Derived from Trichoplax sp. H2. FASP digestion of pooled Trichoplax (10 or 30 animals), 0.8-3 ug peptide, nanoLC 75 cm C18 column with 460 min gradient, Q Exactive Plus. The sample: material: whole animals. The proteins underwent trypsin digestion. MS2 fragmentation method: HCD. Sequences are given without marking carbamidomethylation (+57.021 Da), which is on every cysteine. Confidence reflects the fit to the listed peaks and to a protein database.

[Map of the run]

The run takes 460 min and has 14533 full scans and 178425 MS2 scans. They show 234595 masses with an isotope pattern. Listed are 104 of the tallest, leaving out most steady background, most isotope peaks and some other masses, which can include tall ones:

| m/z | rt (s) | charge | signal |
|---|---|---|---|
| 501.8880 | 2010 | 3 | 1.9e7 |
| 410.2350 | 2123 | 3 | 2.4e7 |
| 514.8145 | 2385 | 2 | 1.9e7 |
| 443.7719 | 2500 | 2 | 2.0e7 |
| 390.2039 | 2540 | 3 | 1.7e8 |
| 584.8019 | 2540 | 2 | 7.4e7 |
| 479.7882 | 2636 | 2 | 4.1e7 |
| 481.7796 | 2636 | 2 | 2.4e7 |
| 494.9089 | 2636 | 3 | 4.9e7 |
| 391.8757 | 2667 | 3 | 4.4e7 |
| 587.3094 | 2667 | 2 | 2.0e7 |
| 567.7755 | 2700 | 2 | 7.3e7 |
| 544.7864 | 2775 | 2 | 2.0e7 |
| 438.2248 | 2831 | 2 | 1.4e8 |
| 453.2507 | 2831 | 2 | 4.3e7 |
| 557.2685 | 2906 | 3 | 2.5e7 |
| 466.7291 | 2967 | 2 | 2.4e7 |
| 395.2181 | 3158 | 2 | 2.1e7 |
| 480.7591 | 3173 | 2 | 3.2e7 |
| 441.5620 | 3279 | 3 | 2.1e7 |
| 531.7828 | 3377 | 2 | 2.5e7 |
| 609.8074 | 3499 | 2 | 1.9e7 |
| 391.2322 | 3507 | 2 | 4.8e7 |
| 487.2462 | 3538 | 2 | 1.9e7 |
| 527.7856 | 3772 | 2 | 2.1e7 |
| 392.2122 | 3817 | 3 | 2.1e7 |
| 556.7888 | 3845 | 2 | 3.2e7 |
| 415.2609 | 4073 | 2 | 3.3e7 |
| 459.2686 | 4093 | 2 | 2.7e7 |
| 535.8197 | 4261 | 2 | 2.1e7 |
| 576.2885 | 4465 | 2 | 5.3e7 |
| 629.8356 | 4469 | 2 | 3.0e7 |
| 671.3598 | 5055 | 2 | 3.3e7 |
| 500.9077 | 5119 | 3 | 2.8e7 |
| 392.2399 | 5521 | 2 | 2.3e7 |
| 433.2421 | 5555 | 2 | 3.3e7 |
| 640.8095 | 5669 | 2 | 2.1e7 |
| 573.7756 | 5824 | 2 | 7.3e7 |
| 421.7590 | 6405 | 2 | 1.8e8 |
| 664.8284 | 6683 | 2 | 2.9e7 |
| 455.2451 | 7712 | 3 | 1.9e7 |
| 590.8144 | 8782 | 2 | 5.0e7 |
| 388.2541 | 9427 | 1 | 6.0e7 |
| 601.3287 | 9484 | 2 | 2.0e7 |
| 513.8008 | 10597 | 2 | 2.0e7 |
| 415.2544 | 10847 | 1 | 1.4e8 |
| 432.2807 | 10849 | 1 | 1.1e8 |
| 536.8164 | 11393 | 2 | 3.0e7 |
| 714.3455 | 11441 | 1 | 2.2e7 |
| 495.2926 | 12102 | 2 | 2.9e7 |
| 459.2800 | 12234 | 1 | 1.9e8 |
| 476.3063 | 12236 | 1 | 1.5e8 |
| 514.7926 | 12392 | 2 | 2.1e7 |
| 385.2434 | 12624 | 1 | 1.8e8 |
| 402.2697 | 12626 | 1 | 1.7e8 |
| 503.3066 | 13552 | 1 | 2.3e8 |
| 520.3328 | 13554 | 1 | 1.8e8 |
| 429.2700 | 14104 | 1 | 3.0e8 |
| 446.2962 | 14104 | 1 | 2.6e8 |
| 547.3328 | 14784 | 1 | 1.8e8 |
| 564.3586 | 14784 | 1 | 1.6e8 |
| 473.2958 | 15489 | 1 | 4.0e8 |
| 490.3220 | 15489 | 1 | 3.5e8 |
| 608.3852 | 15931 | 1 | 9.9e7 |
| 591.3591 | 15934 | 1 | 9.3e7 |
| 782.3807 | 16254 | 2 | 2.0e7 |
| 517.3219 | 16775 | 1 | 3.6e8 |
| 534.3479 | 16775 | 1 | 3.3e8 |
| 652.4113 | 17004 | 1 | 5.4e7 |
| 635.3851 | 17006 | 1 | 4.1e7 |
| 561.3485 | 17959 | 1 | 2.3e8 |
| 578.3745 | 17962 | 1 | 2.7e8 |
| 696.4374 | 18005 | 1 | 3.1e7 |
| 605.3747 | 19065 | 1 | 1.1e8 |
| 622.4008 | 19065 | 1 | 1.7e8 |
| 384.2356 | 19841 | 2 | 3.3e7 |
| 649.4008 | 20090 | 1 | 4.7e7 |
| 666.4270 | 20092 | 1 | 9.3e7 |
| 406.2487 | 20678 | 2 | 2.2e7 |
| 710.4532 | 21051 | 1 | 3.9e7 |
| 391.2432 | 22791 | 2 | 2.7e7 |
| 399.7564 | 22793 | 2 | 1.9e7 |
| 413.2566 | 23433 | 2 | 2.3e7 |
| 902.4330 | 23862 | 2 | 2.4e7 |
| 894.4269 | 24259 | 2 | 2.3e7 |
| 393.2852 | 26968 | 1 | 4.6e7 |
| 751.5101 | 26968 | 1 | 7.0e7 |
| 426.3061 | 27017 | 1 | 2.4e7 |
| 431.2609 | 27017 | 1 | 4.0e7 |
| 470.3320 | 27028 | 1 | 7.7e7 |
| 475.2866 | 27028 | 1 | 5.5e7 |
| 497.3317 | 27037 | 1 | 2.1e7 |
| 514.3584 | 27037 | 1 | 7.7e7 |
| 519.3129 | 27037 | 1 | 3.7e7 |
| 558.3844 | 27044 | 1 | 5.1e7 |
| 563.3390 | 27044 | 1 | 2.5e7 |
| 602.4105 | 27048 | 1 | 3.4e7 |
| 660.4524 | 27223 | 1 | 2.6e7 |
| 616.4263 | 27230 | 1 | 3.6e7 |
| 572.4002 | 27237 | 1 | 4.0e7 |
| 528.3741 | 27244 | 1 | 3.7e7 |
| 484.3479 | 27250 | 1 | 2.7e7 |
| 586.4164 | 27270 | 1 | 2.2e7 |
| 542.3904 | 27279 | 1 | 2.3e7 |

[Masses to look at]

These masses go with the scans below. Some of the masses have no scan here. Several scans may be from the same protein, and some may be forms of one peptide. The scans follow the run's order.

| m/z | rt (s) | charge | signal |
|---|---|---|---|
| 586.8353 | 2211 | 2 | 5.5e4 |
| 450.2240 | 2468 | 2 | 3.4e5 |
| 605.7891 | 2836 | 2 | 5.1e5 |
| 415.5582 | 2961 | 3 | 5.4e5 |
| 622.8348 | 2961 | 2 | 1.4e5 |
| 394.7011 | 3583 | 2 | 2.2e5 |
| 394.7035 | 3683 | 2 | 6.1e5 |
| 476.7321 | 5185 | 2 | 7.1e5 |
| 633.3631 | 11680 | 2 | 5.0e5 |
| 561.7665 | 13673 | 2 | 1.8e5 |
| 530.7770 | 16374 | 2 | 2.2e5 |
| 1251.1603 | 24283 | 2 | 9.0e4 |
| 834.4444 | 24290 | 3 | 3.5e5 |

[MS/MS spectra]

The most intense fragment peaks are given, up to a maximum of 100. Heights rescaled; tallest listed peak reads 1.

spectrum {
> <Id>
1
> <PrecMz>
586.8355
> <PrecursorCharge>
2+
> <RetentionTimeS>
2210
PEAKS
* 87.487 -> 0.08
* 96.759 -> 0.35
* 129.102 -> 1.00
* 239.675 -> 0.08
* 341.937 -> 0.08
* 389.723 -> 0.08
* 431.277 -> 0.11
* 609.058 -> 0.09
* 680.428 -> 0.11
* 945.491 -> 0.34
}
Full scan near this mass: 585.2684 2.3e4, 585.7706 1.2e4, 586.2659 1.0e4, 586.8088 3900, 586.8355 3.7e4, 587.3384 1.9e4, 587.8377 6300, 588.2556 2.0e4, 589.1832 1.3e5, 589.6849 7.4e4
Fragment ions: y(1)-H2O 129.102, y(9) 945.491
Call: KVAINALNDSK (0.60) / none of these (0.40)
Protein: Gamma-aminobutyric acid type B receptor subunit 2 (TRIADDRAFT_24350, B3RTK9, Trichoplax adhaerens), if the peptide is right

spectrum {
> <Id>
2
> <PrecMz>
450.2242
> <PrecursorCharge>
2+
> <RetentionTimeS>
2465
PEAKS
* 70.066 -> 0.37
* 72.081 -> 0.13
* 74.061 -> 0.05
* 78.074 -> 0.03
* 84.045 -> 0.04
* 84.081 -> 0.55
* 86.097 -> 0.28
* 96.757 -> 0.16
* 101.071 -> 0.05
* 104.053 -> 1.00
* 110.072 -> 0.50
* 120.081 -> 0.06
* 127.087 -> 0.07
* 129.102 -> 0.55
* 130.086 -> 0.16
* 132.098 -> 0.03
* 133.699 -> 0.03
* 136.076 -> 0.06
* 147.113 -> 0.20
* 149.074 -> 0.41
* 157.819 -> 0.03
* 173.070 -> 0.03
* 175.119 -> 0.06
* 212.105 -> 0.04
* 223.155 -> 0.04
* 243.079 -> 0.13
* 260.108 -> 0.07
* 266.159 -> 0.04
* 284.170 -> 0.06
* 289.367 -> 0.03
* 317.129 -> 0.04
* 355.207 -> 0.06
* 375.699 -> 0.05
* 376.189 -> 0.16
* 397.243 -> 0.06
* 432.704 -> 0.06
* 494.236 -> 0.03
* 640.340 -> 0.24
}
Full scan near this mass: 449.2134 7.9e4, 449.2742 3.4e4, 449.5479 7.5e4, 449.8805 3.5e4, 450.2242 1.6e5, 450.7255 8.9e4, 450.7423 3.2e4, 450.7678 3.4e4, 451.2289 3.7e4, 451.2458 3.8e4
Fragment ions: Q-NH3 immonium 84.045, K-NH3 immonium 84.081, L/I immonium 86.097, Q immonium 101.071, M immonium 104.053, H immonium 110.072, y(1)-H2O 129.102, y(1)-NH3 130.086, y(1) 147.113, b(2)-NH3 243.079, b(2) 260.108, y(2)-H2O 266.159, y(2) 284.170, b(3) 317.129, y(3) 355.207, y(7)-H2O^2 375.699, y(7)-NH3^2 376.189, y(6) 640.340
Call: MQGLDAHK (0.98)
Protein: Citrate transport protein (TRIADDRAFT_54013, B3RQV6, Trichoplax adhaerens)

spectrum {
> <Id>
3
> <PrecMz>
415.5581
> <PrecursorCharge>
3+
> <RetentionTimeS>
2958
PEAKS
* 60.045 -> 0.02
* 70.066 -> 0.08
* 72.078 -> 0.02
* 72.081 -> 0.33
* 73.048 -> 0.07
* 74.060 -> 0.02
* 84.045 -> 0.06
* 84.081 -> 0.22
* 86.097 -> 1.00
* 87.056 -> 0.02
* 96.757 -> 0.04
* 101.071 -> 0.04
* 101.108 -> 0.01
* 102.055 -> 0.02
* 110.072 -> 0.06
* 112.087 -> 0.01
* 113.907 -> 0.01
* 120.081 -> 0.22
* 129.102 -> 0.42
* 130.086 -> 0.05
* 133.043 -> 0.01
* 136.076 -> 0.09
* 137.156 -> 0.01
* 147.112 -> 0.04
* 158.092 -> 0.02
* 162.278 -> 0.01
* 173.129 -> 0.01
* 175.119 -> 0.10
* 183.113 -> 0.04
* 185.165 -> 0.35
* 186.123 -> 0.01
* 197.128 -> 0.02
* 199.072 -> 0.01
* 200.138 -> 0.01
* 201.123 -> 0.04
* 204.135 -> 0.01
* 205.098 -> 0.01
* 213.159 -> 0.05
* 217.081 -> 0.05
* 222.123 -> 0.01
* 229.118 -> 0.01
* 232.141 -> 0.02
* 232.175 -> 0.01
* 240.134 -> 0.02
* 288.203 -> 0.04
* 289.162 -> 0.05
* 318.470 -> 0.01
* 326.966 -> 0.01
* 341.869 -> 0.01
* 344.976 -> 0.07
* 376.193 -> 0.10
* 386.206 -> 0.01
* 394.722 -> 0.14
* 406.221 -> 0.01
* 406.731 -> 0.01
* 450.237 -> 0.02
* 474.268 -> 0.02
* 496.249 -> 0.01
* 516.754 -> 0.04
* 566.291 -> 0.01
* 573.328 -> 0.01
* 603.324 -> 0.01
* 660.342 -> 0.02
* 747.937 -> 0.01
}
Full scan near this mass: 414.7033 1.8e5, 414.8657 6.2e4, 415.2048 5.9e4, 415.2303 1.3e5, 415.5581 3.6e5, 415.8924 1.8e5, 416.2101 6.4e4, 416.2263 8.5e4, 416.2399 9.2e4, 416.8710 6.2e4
Fragment ions: S immonium 60.045, V immonium 72.081, E-H2O immonium 84.045, K-NH3 immonium 84.081, L/I immonium 86.097, N immonium 87.056, K immonium 101.108, E immonium 102.055, R-NH3 immonium 112.087, y(1)-NH3 158.092, internal LS-CO 173.129, y(1) 175.119, internal LS-H2O 183.113, a(2) 185.165, internal KG 186.123, internal LS 201.123, b(2) 213.159, y(2) 232.141, y(3) 289.162, y(4) 376.193, y(8)-NH3^2 386.206, y(8)^2 394.722, y(9)-H2O^2 450.237, y(10)^2 516.754, y(11)^2 566.291, y(6) 603.324, y(7) 660.342
Call: LVDEKGNLSGGR (0.99)
Protein: Citrate transport protein (TRIADDRAFT_54013, B3RQV6, Trichoplax adhaerens)

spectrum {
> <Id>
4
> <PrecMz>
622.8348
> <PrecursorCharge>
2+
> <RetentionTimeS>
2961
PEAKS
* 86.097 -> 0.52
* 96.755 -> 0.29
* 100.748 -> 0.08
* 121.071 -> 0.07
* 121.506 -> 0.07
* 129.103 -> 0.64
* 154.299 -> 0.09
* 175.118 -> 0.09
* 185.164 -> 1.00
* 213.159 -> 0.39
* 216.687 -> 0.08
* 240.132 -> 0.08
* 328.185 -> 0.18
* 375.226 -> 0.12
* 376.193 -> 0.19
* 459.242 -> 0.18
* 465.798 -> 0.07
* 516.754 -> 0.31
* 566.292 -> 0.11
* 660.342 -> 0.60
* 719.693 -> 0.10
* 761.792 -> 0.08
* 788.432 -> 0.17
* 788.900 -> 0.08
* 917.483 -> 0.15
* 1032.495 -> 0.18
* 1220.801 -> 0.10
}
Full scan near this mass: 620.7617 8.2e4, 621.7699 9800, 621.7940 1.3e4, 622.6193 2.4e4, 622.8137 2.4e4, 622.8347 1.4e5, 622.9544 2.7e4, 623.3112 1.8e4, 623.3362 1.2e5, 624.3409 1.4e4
The same neutral mass as scan 3, at another charge and at about the same time. Recurring here: that scan's b(2), y(1), y(4), y(7), y(10)^2 and y(11)^2.
Fragment ions: L/I immonium 86.097, y(1) 175.118, a(2) 185.164, b(2) 213.159, b(3) 328.185, y(4) 376.193, y(9)^2 459.242, y(10)^2 516.754, y(11)^2 566.292, y(7) 660.342, y(8) 788.432, y(9) 917.483, y(10) 1032.495
Call: LVDEKGNLSGGR (0.99)
Protein: Citrate transport protein (TRIADDRAFT_54013, B3RQV6, Trichoplax adhaerens)

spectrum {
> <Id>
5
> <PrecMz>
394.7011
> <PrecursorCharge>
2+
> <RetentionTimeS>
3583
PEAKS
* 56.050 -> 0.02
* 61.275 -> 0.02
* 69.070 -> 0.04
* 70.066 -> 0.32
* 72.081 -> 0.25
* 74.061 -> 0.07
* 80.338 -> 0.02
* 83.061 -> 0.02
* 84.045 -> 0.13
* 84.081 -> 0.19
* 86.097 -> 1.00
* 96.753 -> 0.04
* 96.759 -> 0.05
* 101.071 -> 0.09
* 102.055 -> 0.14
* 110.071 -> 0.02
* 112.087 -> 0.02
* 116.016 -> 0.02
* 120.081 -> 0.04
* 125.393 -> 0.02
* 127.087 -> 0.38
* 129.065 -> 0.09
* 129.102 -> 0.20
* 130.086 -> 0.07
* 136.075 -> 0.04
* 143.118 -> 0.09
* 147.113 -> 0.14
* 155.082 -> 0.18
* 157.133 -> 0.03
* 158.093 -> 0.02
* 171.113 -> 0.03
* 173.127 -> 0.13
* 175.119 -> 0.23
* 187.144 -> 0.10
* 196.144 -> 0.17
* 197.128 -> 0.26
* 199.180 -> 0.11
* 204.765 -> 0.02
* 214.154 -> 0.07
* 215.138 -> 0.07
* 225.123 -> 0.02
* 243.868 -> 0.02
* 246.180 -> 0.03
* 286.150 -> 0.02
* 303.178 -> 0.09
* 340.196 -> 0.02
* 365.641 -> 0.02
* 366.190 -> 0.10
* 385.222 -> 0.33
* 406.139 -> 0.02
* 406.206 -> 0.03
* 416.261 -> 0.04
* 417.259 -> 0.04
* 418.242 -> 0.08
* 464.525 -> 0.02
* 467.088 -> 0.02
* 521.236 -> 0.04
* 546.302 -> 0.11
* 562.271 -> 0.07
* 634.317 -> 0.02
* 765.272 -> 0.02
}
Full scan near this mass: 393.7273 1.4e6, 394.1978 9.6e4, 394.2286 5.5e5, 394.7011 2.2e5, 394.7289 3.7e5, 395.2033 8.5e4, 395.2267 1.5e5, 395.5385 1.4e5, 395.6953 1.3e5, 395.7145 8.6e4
Fragment ions: P immonium 70.066, V immonium 72.081, K-NH3 immonium 84.081, L/I immonium 86.097, a(2) 127.087, y(1)-H2O 129.102, y(1)-NH3 130.086, y(1) 147.113, b(2) 155.082, y(2) 246.180, y(6)^2 366.190, y(3) 406.206, y(4) 521.236, y(5) 634.317
Call: GPIDCVK (0.99)
Protein: Citrate transport protein (TRIADDRAFT_54013, B3RQV6, Trichoplax adhaerens)

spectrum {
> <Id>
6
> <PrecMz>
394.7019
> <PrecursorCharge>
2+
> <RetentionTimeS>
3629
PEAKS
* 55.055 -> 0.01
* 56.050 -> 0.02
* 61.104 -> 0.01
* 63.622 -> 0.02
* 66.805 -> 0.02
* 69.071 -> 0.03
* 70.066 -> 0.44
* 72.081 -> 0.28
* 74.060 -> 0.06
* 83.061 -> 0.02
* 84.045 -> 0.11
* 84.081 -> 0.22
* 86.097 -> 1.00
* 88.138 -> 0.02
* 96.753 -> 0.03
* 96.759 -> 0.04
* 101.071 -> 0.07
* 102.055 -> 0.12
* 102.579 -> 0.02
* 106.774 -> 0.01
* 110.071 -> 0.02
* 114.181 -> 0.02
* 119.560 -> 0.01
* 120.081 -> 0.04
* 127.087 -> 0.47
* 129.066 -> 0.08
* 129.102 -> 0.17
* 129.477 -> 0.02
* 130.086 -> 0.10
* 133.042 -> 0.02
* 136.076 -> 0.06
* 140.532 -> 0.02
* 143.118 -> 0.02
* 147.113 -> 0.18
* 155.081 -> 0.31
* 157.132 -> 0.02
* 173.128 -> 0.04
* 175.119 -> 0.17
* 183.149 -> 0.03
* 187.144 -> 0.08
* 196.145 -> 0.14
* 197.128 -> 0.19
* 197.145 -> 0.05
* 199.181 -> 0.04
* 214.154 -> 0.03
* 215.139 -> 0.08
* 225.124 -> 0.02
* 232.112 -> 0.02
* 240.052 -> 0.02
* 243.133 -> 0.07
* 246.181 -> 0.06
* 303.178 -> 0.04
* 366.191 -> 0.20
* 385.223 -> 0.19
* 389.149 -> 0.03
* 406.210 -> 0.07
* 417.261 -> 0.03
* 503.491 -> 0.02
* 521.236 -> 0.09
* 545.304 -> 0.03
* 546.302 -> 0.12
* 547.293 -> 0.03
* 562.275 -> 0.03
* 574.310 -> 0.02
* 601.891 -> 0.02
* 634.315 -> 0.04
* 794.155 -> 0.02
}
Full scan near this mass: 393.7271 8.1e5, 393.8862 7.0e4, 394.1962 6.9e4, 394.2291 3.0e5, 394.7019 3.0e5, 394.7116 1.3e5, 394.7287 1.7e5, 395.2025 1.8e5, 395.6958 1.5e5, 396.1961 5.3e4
The same precursor as scan 5. Shared peaks include scan 5's b(2), y(1), y(2), y(3), y(4), y(5) and y(6)^2.
Fragment ions: P immonium 70.066, V immonium 72.081, K-NH3 immonium 84.081, L/I immonium 86.097, a(2) 127.087, y(1)-H2O 129.102, y(1)-NH3 130.086, C(cam) immonium 133.042, y(1) 147.113, b(2) 155.081, y(2) 246.181, y(6)^2 366.191, internal IDC 389.149, y(3) 406.210, y(4) 521.236, y(5) 634.315
Call: GPIDCVK (0.99)
Protein: Citrate transport protein (TRIADDRAFT_54013, B3RQV6, Trichoplax adhaerens)

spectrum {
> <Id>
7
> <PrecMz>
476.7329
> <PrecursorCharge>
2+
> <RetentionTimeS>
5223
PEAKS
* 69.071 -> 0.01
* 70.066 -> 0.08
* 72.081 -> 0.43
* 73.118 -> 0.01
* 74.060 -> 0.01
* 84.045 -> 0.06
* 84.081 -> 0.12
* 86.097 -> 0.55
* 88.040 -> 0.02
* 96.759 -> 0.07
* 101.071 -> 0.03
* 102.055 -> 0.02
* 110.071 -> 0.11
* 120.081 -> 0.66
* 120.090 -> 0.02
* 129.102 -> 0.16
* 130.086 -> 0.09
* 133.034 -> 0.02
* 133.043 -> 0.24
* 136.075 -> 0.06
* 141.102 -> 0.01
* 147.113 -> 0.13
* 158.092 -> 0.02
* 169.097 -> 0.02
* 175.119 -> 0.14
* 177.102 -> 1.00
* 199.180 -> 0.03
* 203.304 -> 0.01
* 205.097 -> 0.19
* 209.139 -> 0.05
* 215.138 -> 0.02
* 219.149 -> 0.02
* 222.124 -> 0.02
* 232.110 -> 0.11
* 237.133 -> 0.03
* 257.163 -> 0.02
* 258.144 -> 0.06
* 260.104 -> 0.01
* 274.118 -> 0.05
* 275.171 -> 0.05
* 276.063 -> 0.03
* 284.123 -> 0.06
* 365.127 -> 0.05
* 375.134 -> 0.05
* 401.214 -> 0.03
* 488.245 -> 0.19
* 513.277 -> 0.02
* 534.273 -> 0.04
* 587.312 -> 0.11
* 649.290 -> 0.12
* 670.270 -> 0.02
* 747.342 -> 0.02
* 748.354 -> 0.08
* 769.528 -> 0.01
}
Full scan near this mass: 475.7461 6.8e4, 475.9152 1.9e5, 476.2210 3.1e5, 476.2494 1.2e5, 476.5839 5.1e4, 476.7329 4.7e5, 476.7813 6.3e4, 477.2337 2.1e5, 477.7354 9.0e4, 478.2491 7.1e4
Fragment ions: V immonium 72.081, Q-NH3 immonium 84.045, K-NH3 immonium 84.081, D immonium 88.040, Q immonium 101.071, F immonium 120.081, y(1)-H2O 129.102, y(1)-NH3 130.086, C(cam) immonium 133.043, y(1) 147.113, a(2) 177.102, b(2) 205.097, internal CV-CO 232.110, y(2)-H2O 257.163, y(2)-NH3 258.144, internal CV 260.104, y(2) 275.171, internal DC 276.063, internal VDC 375.134, y(4) 534.273, y(5) 649.290, y(6) 748.354
Call: GFVDCVQK (0.98)
Protein: Citrate transport protein (TRIADDRAFT_54013, B3RQV6, Trichoplax adhaerens)
Likely co-fragmented peptide: GFCVSPER (2+, m/z 476.22): y(1) 175.119, b(3) 365.127, y(3) 401.214, y(4) 488.245, y(5) 587.312, y(6) 747.342

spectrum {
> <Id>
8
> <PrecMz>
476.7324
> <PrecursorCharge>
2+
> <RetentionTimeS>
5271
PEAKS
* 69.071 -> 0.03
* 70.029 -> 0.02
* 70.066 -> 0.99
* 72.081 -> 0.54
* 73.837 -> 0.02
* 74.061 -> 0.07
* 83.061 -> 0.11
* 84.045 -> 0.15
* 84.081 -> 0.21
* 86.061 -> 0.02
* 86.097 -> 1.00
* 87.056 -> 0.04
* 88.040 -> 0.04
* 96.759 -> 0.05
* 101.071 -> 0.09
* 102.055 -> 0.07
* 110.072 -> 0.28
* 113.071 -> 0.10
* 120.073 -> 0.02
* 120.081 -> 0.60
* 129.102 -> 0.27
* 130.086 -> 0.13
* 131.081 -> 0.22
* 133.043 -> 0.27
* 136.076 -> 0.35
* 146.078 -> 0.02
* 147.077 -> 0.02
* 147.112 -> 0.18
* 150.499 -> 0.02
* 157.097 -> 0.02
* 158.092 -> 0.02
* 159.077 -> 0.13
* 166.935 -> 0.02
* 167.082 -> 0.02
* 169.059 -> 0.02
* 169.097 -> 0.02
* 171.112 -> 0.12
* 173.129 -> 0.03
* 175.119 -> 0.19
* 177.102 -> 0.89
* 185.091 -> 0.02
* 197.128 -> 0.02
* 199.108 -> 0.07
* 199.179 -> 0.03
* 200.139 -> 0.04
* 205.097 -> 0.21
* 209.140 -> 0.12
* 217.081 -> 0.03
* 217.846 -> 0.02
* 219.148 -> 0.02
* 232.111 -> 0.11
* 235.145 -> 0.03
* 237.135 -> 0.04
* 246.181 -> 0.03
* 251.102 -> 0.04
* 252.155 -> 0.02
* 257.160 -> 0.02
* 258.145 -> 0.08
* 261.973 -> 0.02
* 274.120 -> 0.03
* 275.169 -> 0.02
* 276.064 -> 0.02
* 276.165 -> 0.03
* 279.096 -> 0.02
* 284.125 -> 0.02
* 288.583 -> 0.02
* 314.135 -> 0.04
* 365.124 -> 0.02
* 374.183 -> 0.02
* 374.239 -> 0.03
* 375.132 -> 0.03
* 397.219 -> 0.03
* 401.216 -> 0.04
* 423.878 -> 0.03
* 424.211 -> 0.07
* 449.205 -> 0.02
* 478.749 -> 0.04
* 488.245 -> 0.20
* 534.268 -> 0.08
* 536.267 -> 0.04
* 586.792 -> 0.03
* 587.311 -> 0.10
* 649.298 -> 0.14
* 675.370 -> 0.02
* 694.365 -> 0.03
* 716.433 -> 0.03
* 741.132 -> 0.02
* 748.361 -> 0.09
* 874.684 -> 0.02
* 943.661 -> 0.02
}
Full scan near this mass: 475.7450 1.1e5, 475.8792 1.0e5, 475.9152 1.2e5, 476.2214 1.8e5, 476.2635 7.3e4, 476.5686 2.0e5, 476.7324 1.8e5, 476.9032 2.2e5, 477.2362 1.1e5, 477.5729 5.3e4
Same precursor as scan 7. Recurring here: scan 7's b(2), y(1), y(2), y(4), y(5) and y(6).
Fragment ions: V immonium 72.081, Q-NH3 immonium 84.045, K-NH3 immonium 84.081, D immonium 88.040, Q immonium 101.071, F immonium 120.081, y(1)-H2O 129.102, y(1)-NH3 130.086, C(cam) immonium 133.043, y(1) 147.112, a(2) 177.102, b(2) 205.097, y(2)-H2O 257.160, y(2)-NH3 258.145, y(2) 275.169, y(3) 374.239, internal VDC 375.132, y(4) 534.268, y(5) 649.298, y(6) 748.361
Call: GFVDCVQK (0.99)
Protein: Citrate transport protein (TRIADDRAFT_54013, B3RQV6, Trichoplax adhaerens)
Likely co-fragmented peptide: GFCVSPER (2+, m/z 476.22): y(1) 175.119, b(3) 365.124, y(3) 401.216, y(4) 488.245, y(5) 587.311

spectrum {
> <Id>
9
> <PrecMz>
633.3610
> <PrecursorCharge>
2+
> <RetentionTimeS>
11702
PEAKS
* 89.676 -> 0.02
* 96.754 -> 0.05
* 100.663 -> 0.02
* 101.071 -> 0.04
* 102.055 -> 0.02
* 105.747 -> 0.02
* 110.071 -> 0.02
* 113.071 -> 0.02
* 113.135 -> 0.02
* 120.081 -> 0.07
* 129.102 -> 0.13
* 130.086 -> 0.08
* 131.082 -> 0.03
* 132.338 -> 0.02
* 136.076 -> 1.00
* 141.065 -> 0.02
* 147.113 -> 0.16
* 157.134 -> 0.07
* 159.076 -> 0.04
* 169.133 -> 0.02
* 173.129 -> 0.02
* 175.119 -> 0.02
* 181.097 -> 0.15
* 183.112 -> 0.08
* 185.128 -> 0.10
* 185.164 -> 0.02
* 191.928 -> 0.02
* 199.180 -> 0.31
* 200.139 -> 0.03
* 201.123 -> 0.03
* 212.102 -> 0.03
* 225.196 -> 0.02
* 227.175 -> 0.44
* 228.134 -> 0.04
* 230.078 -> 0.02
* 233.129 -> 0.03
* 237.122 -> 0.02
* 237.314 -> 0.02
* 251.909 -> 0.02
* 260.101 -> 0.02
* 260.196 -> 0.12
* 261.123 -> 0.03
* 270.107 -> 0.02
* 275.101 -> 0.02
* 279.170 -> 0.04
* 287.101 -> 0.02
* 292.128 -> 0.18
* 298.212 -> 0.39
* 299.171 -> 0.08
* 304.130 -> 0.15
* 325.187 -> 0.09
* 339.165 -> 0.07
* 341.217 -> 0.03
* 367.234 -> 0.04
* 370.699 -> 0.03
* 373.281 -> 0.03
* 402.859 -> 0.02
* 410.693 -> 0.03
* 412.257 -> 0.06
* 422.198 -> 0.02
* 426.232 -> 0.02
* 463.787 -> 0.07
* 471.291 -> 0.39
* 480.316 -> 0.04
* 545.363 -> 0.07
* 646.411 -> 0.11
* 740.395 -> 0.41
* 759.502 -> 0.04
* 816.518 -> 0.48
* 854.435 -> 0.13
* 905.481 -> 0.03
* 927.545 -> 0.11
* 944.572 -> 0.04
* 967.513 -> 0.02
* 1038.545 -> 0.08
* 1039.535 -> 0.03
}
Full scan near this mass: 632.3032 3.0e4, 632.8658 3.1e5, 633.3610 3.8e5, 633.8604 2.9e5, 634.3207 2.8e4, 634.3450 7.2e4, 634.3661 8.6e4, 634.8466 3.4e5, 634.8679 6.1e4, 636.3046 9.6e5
Fragment ions: Q immonium 101.071, y(1)-H2O 129.102, y(1)-NH3 130.086, a(2) 131.082, Y immonium 136.076, b(2)-H2O 141.065, y(1) 147.113, b(2) 159.076, y(2) 260.196, internal QGL 299.171, b(3)-H2O 304.130, y(3) 373.281, y(9)-H2O^2 463.787, y(5) 545.363, y(6) 646.411, y(7) 759.502, y(8) 816.518, y(9)-NH3 927.545, y(9) 944.572
Call: GTYQGLTATILK (0.99)
Protein: Citrate transport protein (TRIADDRAFT_54013, B3RQV6, Trichoplax adhaerens)

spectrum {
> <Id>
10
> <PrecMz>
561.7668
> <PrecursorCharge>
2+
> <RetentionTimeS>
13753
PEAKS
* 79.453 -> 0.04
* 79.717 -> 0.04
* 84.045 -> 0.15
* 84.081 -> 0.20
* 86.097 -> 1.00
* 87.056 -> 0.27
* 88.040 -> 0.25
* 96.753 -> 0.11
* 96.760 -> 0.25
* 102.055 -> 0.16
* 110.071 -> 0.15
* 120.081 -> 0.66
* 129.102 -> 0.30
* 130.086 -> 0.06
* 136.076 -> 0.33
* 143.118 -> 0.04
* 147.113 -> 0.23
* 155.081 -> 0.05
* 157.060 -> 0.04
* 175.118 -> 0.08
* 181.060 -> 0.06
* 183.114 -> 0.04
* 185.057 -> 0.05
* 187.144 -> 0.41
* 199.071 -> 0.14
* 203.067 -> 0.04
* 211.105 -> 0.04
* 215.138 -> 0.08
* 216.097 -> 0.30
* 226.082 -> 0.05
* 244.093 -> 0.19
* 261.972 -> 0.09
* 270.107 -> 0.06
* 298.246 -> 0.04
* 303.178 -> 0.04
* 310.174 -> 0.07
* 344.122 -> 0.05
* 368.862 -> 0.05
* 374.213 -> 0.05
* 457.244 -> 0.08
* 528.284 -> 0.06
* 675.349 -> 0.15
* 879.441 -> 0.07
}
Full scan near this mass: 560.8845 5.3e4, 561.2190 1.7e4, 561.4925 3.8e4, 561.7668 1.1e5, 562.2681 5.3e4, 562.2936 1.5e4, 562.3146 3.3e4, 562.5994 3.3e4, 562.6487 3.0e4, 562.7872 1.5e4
Fragment ions: E-H2O immonium 84.045, K-NH3 immonium 84.081, a(1) 87.056, E immonium 102.055, F immonium 120.081, y(1)-H2O 129.102, y(1)-NH3 130.086, Y immonium 136.076, y(1) 147.113, a(2) 216.097, b(2)-H2O 226.082, b(2) 244.093, y(2) 310.174, y(3) 457.244, y(4) 528.284, y(5) 675.349, y(7) 879.441
Call: NEGFFAFYK (0.99)
Protein: Citrate transport protein (TRIADDRAFT_54013, B3RQV6, Trichoplax adhaerens)

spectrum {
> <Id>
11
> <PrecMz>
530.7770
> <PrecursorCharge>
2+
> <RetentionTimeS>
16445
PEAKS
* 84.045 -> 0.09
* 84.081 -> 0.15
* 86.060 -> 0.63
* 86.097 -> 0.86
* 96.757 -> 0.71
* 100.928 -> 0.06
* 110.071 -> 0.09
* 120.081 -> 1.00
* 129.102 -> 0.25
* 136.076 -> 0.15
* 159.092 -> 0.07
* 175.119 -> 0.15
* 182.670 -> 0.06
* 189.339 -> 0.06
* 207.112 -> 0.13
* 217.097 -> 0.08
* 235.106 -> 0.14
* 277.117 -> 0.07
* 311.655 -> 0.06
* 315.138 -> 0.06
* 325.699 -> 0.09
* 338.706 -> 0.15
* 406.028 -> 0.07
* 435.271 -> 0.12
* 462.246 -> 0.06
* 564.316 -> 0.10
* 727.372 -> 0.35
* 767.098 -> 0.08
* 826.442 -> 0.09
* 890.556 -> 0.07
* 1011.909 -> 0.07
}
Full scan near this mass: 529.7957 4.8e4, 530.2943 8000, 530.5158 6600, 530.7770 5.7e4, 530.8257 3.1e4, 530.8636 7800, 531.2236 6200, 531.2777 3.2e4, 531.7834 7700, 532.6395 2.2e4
Fragment ions: E-H2O immonium 84.045, L/I immonium 86.097, F immonium 120.081, Y immonium 136.076, y(1) 175.119, a(2) 207.112, b(2)-H2O 217.097, b(2) 235.106, internal EF 277.117, y(3) 435.271, y(4) 564.316, y(5) 727.372, y(6) 826.442
Call: FSVYEFLR (0.99)
Protein: Citrate transport protein (TRIADDRAFT_54013, B3RQV6, Trichoplax adhaerens)

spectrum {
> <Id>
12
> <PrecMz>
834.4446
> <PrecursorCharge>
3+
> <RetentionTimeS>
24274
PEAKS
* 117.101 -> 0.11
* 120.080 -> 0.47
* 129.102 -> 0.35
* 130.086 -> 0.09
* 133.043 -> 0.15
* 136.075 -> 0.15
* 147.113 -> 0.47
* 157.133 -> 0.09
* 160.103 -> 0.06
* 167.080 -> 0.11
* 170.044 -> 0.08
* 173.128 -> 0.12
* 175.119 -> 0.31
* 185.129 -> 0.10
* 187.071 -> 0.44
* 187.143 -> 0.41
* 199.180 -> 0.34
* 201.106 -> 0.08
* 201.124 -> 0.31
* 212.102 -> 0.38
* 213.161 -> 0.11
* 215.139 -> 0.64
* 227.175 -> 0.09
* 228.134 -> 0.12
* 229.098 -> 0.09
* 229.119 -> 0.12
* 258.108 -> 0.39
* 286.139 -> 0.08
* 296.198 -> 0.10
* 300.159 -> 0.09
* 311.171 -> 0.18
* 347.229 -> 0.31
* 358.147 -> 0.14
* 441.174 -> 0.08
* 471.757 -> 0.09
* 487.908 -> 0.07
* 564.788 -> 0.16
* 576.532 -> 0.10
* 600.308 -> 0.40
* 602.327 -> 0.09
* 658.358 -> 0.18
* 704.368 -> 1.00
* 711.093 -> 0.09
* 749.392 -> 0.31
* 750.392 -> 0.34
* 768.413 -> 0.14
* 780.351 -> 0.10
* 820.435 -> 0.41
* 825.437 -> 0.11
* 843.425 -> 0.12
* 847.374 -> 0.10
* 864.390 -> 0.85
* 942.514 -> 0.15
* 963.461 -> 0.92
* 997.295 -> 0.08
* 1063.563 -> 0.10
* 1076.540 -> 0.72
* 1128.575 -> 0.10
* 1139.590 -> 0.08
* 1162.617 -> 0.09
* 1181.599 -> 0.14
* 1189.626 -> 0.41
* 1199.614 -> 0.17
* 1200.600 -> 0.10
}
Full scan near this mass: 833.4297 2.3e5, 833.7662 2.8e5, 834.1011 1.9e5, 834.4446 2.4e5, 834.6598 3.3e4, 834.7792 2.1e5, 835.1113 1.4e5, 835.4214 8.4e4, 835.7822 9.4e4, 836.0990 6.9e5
Fragment ions: y(1)-H2O 129.102, y(1)-NH3 130.086, C(cam) immonium 133.043, y(1) 147.113, internal AI-CO 157.133, internal TV-CO 173.128, internal AI 185.129, internal GE 187.071, a(2) 187.143, internal LL-CO 199.180, internal PM-CO 201.106, internal TV 201.124, internal IV 213.161, b(2) 215.139, internal LL 227.175, internal GLG 228.134, internal PM 229.098, internal GEA 258.108, internal VGE 286.139, y(3) 347.229, b(6) 658.358, y(6) 704.368, b(8)-H2O 768.413, b(9)-H2O 825.437, b(9) 843.425, y(7)-NH3 847.374, y(7) 864.390, b(10) 942.514, y(8) 963.461, y(9) 1076.540, b(12) 1128.575, b(13)-H2O 1181.599, y(10) 1189.626, b(13) 1199.614
Call: TLLCGLGAGVGEAILIVCPMETVK (0.99)
Protein: Citrate transport protein (TRIADDRAFT_54013, B3RQV6, Trichoplax adhaerens)

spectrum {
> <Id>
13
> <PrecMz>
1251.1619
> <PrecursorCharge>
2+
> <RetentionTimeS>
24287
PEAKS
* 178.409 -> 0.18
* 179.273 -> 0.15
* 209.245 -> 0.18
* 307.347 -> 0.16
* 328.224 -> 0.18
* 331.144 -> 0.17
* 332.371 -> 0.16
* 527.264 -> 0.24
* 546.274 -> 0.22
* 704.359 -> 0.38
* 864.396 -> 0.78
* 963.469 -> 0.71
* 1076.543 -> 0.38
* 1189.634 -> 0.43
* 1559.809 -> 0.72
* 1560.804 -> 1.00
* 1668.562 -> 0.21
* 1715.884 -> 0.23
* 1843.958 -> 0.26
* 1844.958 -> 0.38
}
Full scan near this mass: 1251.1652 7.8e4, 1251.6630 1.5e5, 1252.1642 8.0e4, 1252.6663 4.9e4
The same neutral mass as scan 12, at another charge and at about the same time. The peaks in common include scan 12's y(6), y(7), y(8), y(9) and y(10).
Fragment ions: b(3) 328.224, internal LCG 331.144, b(5)-H2O 527.264, y(6) 704.359, y(7) 864.396, y(8) 963.469, y(9) 1076.543, y(10) 1189.634, y(14) 1559.809, y(14) 13C 1560.804, y(16) 1715.884, y(18) 1843.958, y(18) 13C 1844.958
Call: TLLCGLGAGVGEAILIVCPMETVK (0.90)
Protein: Citrate transport protein (TRIADDRAFT_54013, B3RQV6, Trichoplax adhaerens)

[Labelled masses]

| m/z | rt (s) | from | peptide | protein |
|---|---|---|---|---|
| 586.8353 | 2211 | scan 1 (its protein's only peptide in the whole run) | KVAINALNDSK (uncertain) | Gamma-aminobutyric acid type B receptor subunit 2 (B3RTK9), if the peptide is right (rests on one peptide) |
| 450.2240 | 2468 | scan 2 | MQGLDAHK | Citrate transport protein (B3RQV6) |
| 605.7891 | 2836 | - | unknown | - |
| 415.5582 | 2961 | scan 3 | LVDEKGNLSGGR | Citrate transport protein (B3RQV6) |
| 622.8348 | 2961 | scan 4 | LVDEKGNLSGGR | Citrate transport protein (B3RQV6) |
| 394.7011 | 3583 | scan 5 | GPIDCVK | Citrate transport protein (B3RQV6) |
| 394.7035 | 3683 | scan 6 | GPIDCVK | Citrate transport protein (B3RQV6) |
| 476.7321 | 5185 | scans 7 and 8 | GFVDCVQK | Citrate transport protein (B3RQV6) |
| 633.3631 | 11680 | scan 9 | GTYQGLTATILK | Citrate transport protein (B3RQV6) |
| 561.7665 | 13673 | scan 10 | NEGFFAFYK | Citrate transport protein (B3RQV6) |
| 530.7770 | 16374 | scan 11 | FSVYEFLR | Citrate transport protein (B3RQV6) |
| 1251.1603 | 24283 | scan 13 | TLLCGLGAGVGEAILIVCPMETVK | Citrate transport protein (B3RQV6) |
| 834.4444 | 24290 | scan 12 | TLLCGLGAGVGEAILIVCPMETVK | Citrate transport protein (B3RQV6) |

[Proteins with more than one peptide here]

- Scans 2, 3, 4, 5, 6, 7, 8, 9, 10, 11, 12 and 13: 8 peptides of Citrate transport protein (TRIADDRAFT_54013, B3RQV6, Trichoplax adhaerens). These scans cover residues 90-96, 126-133, 136-171, 203-214, 271-278, 281-288 and 292-300 of its 334 residues.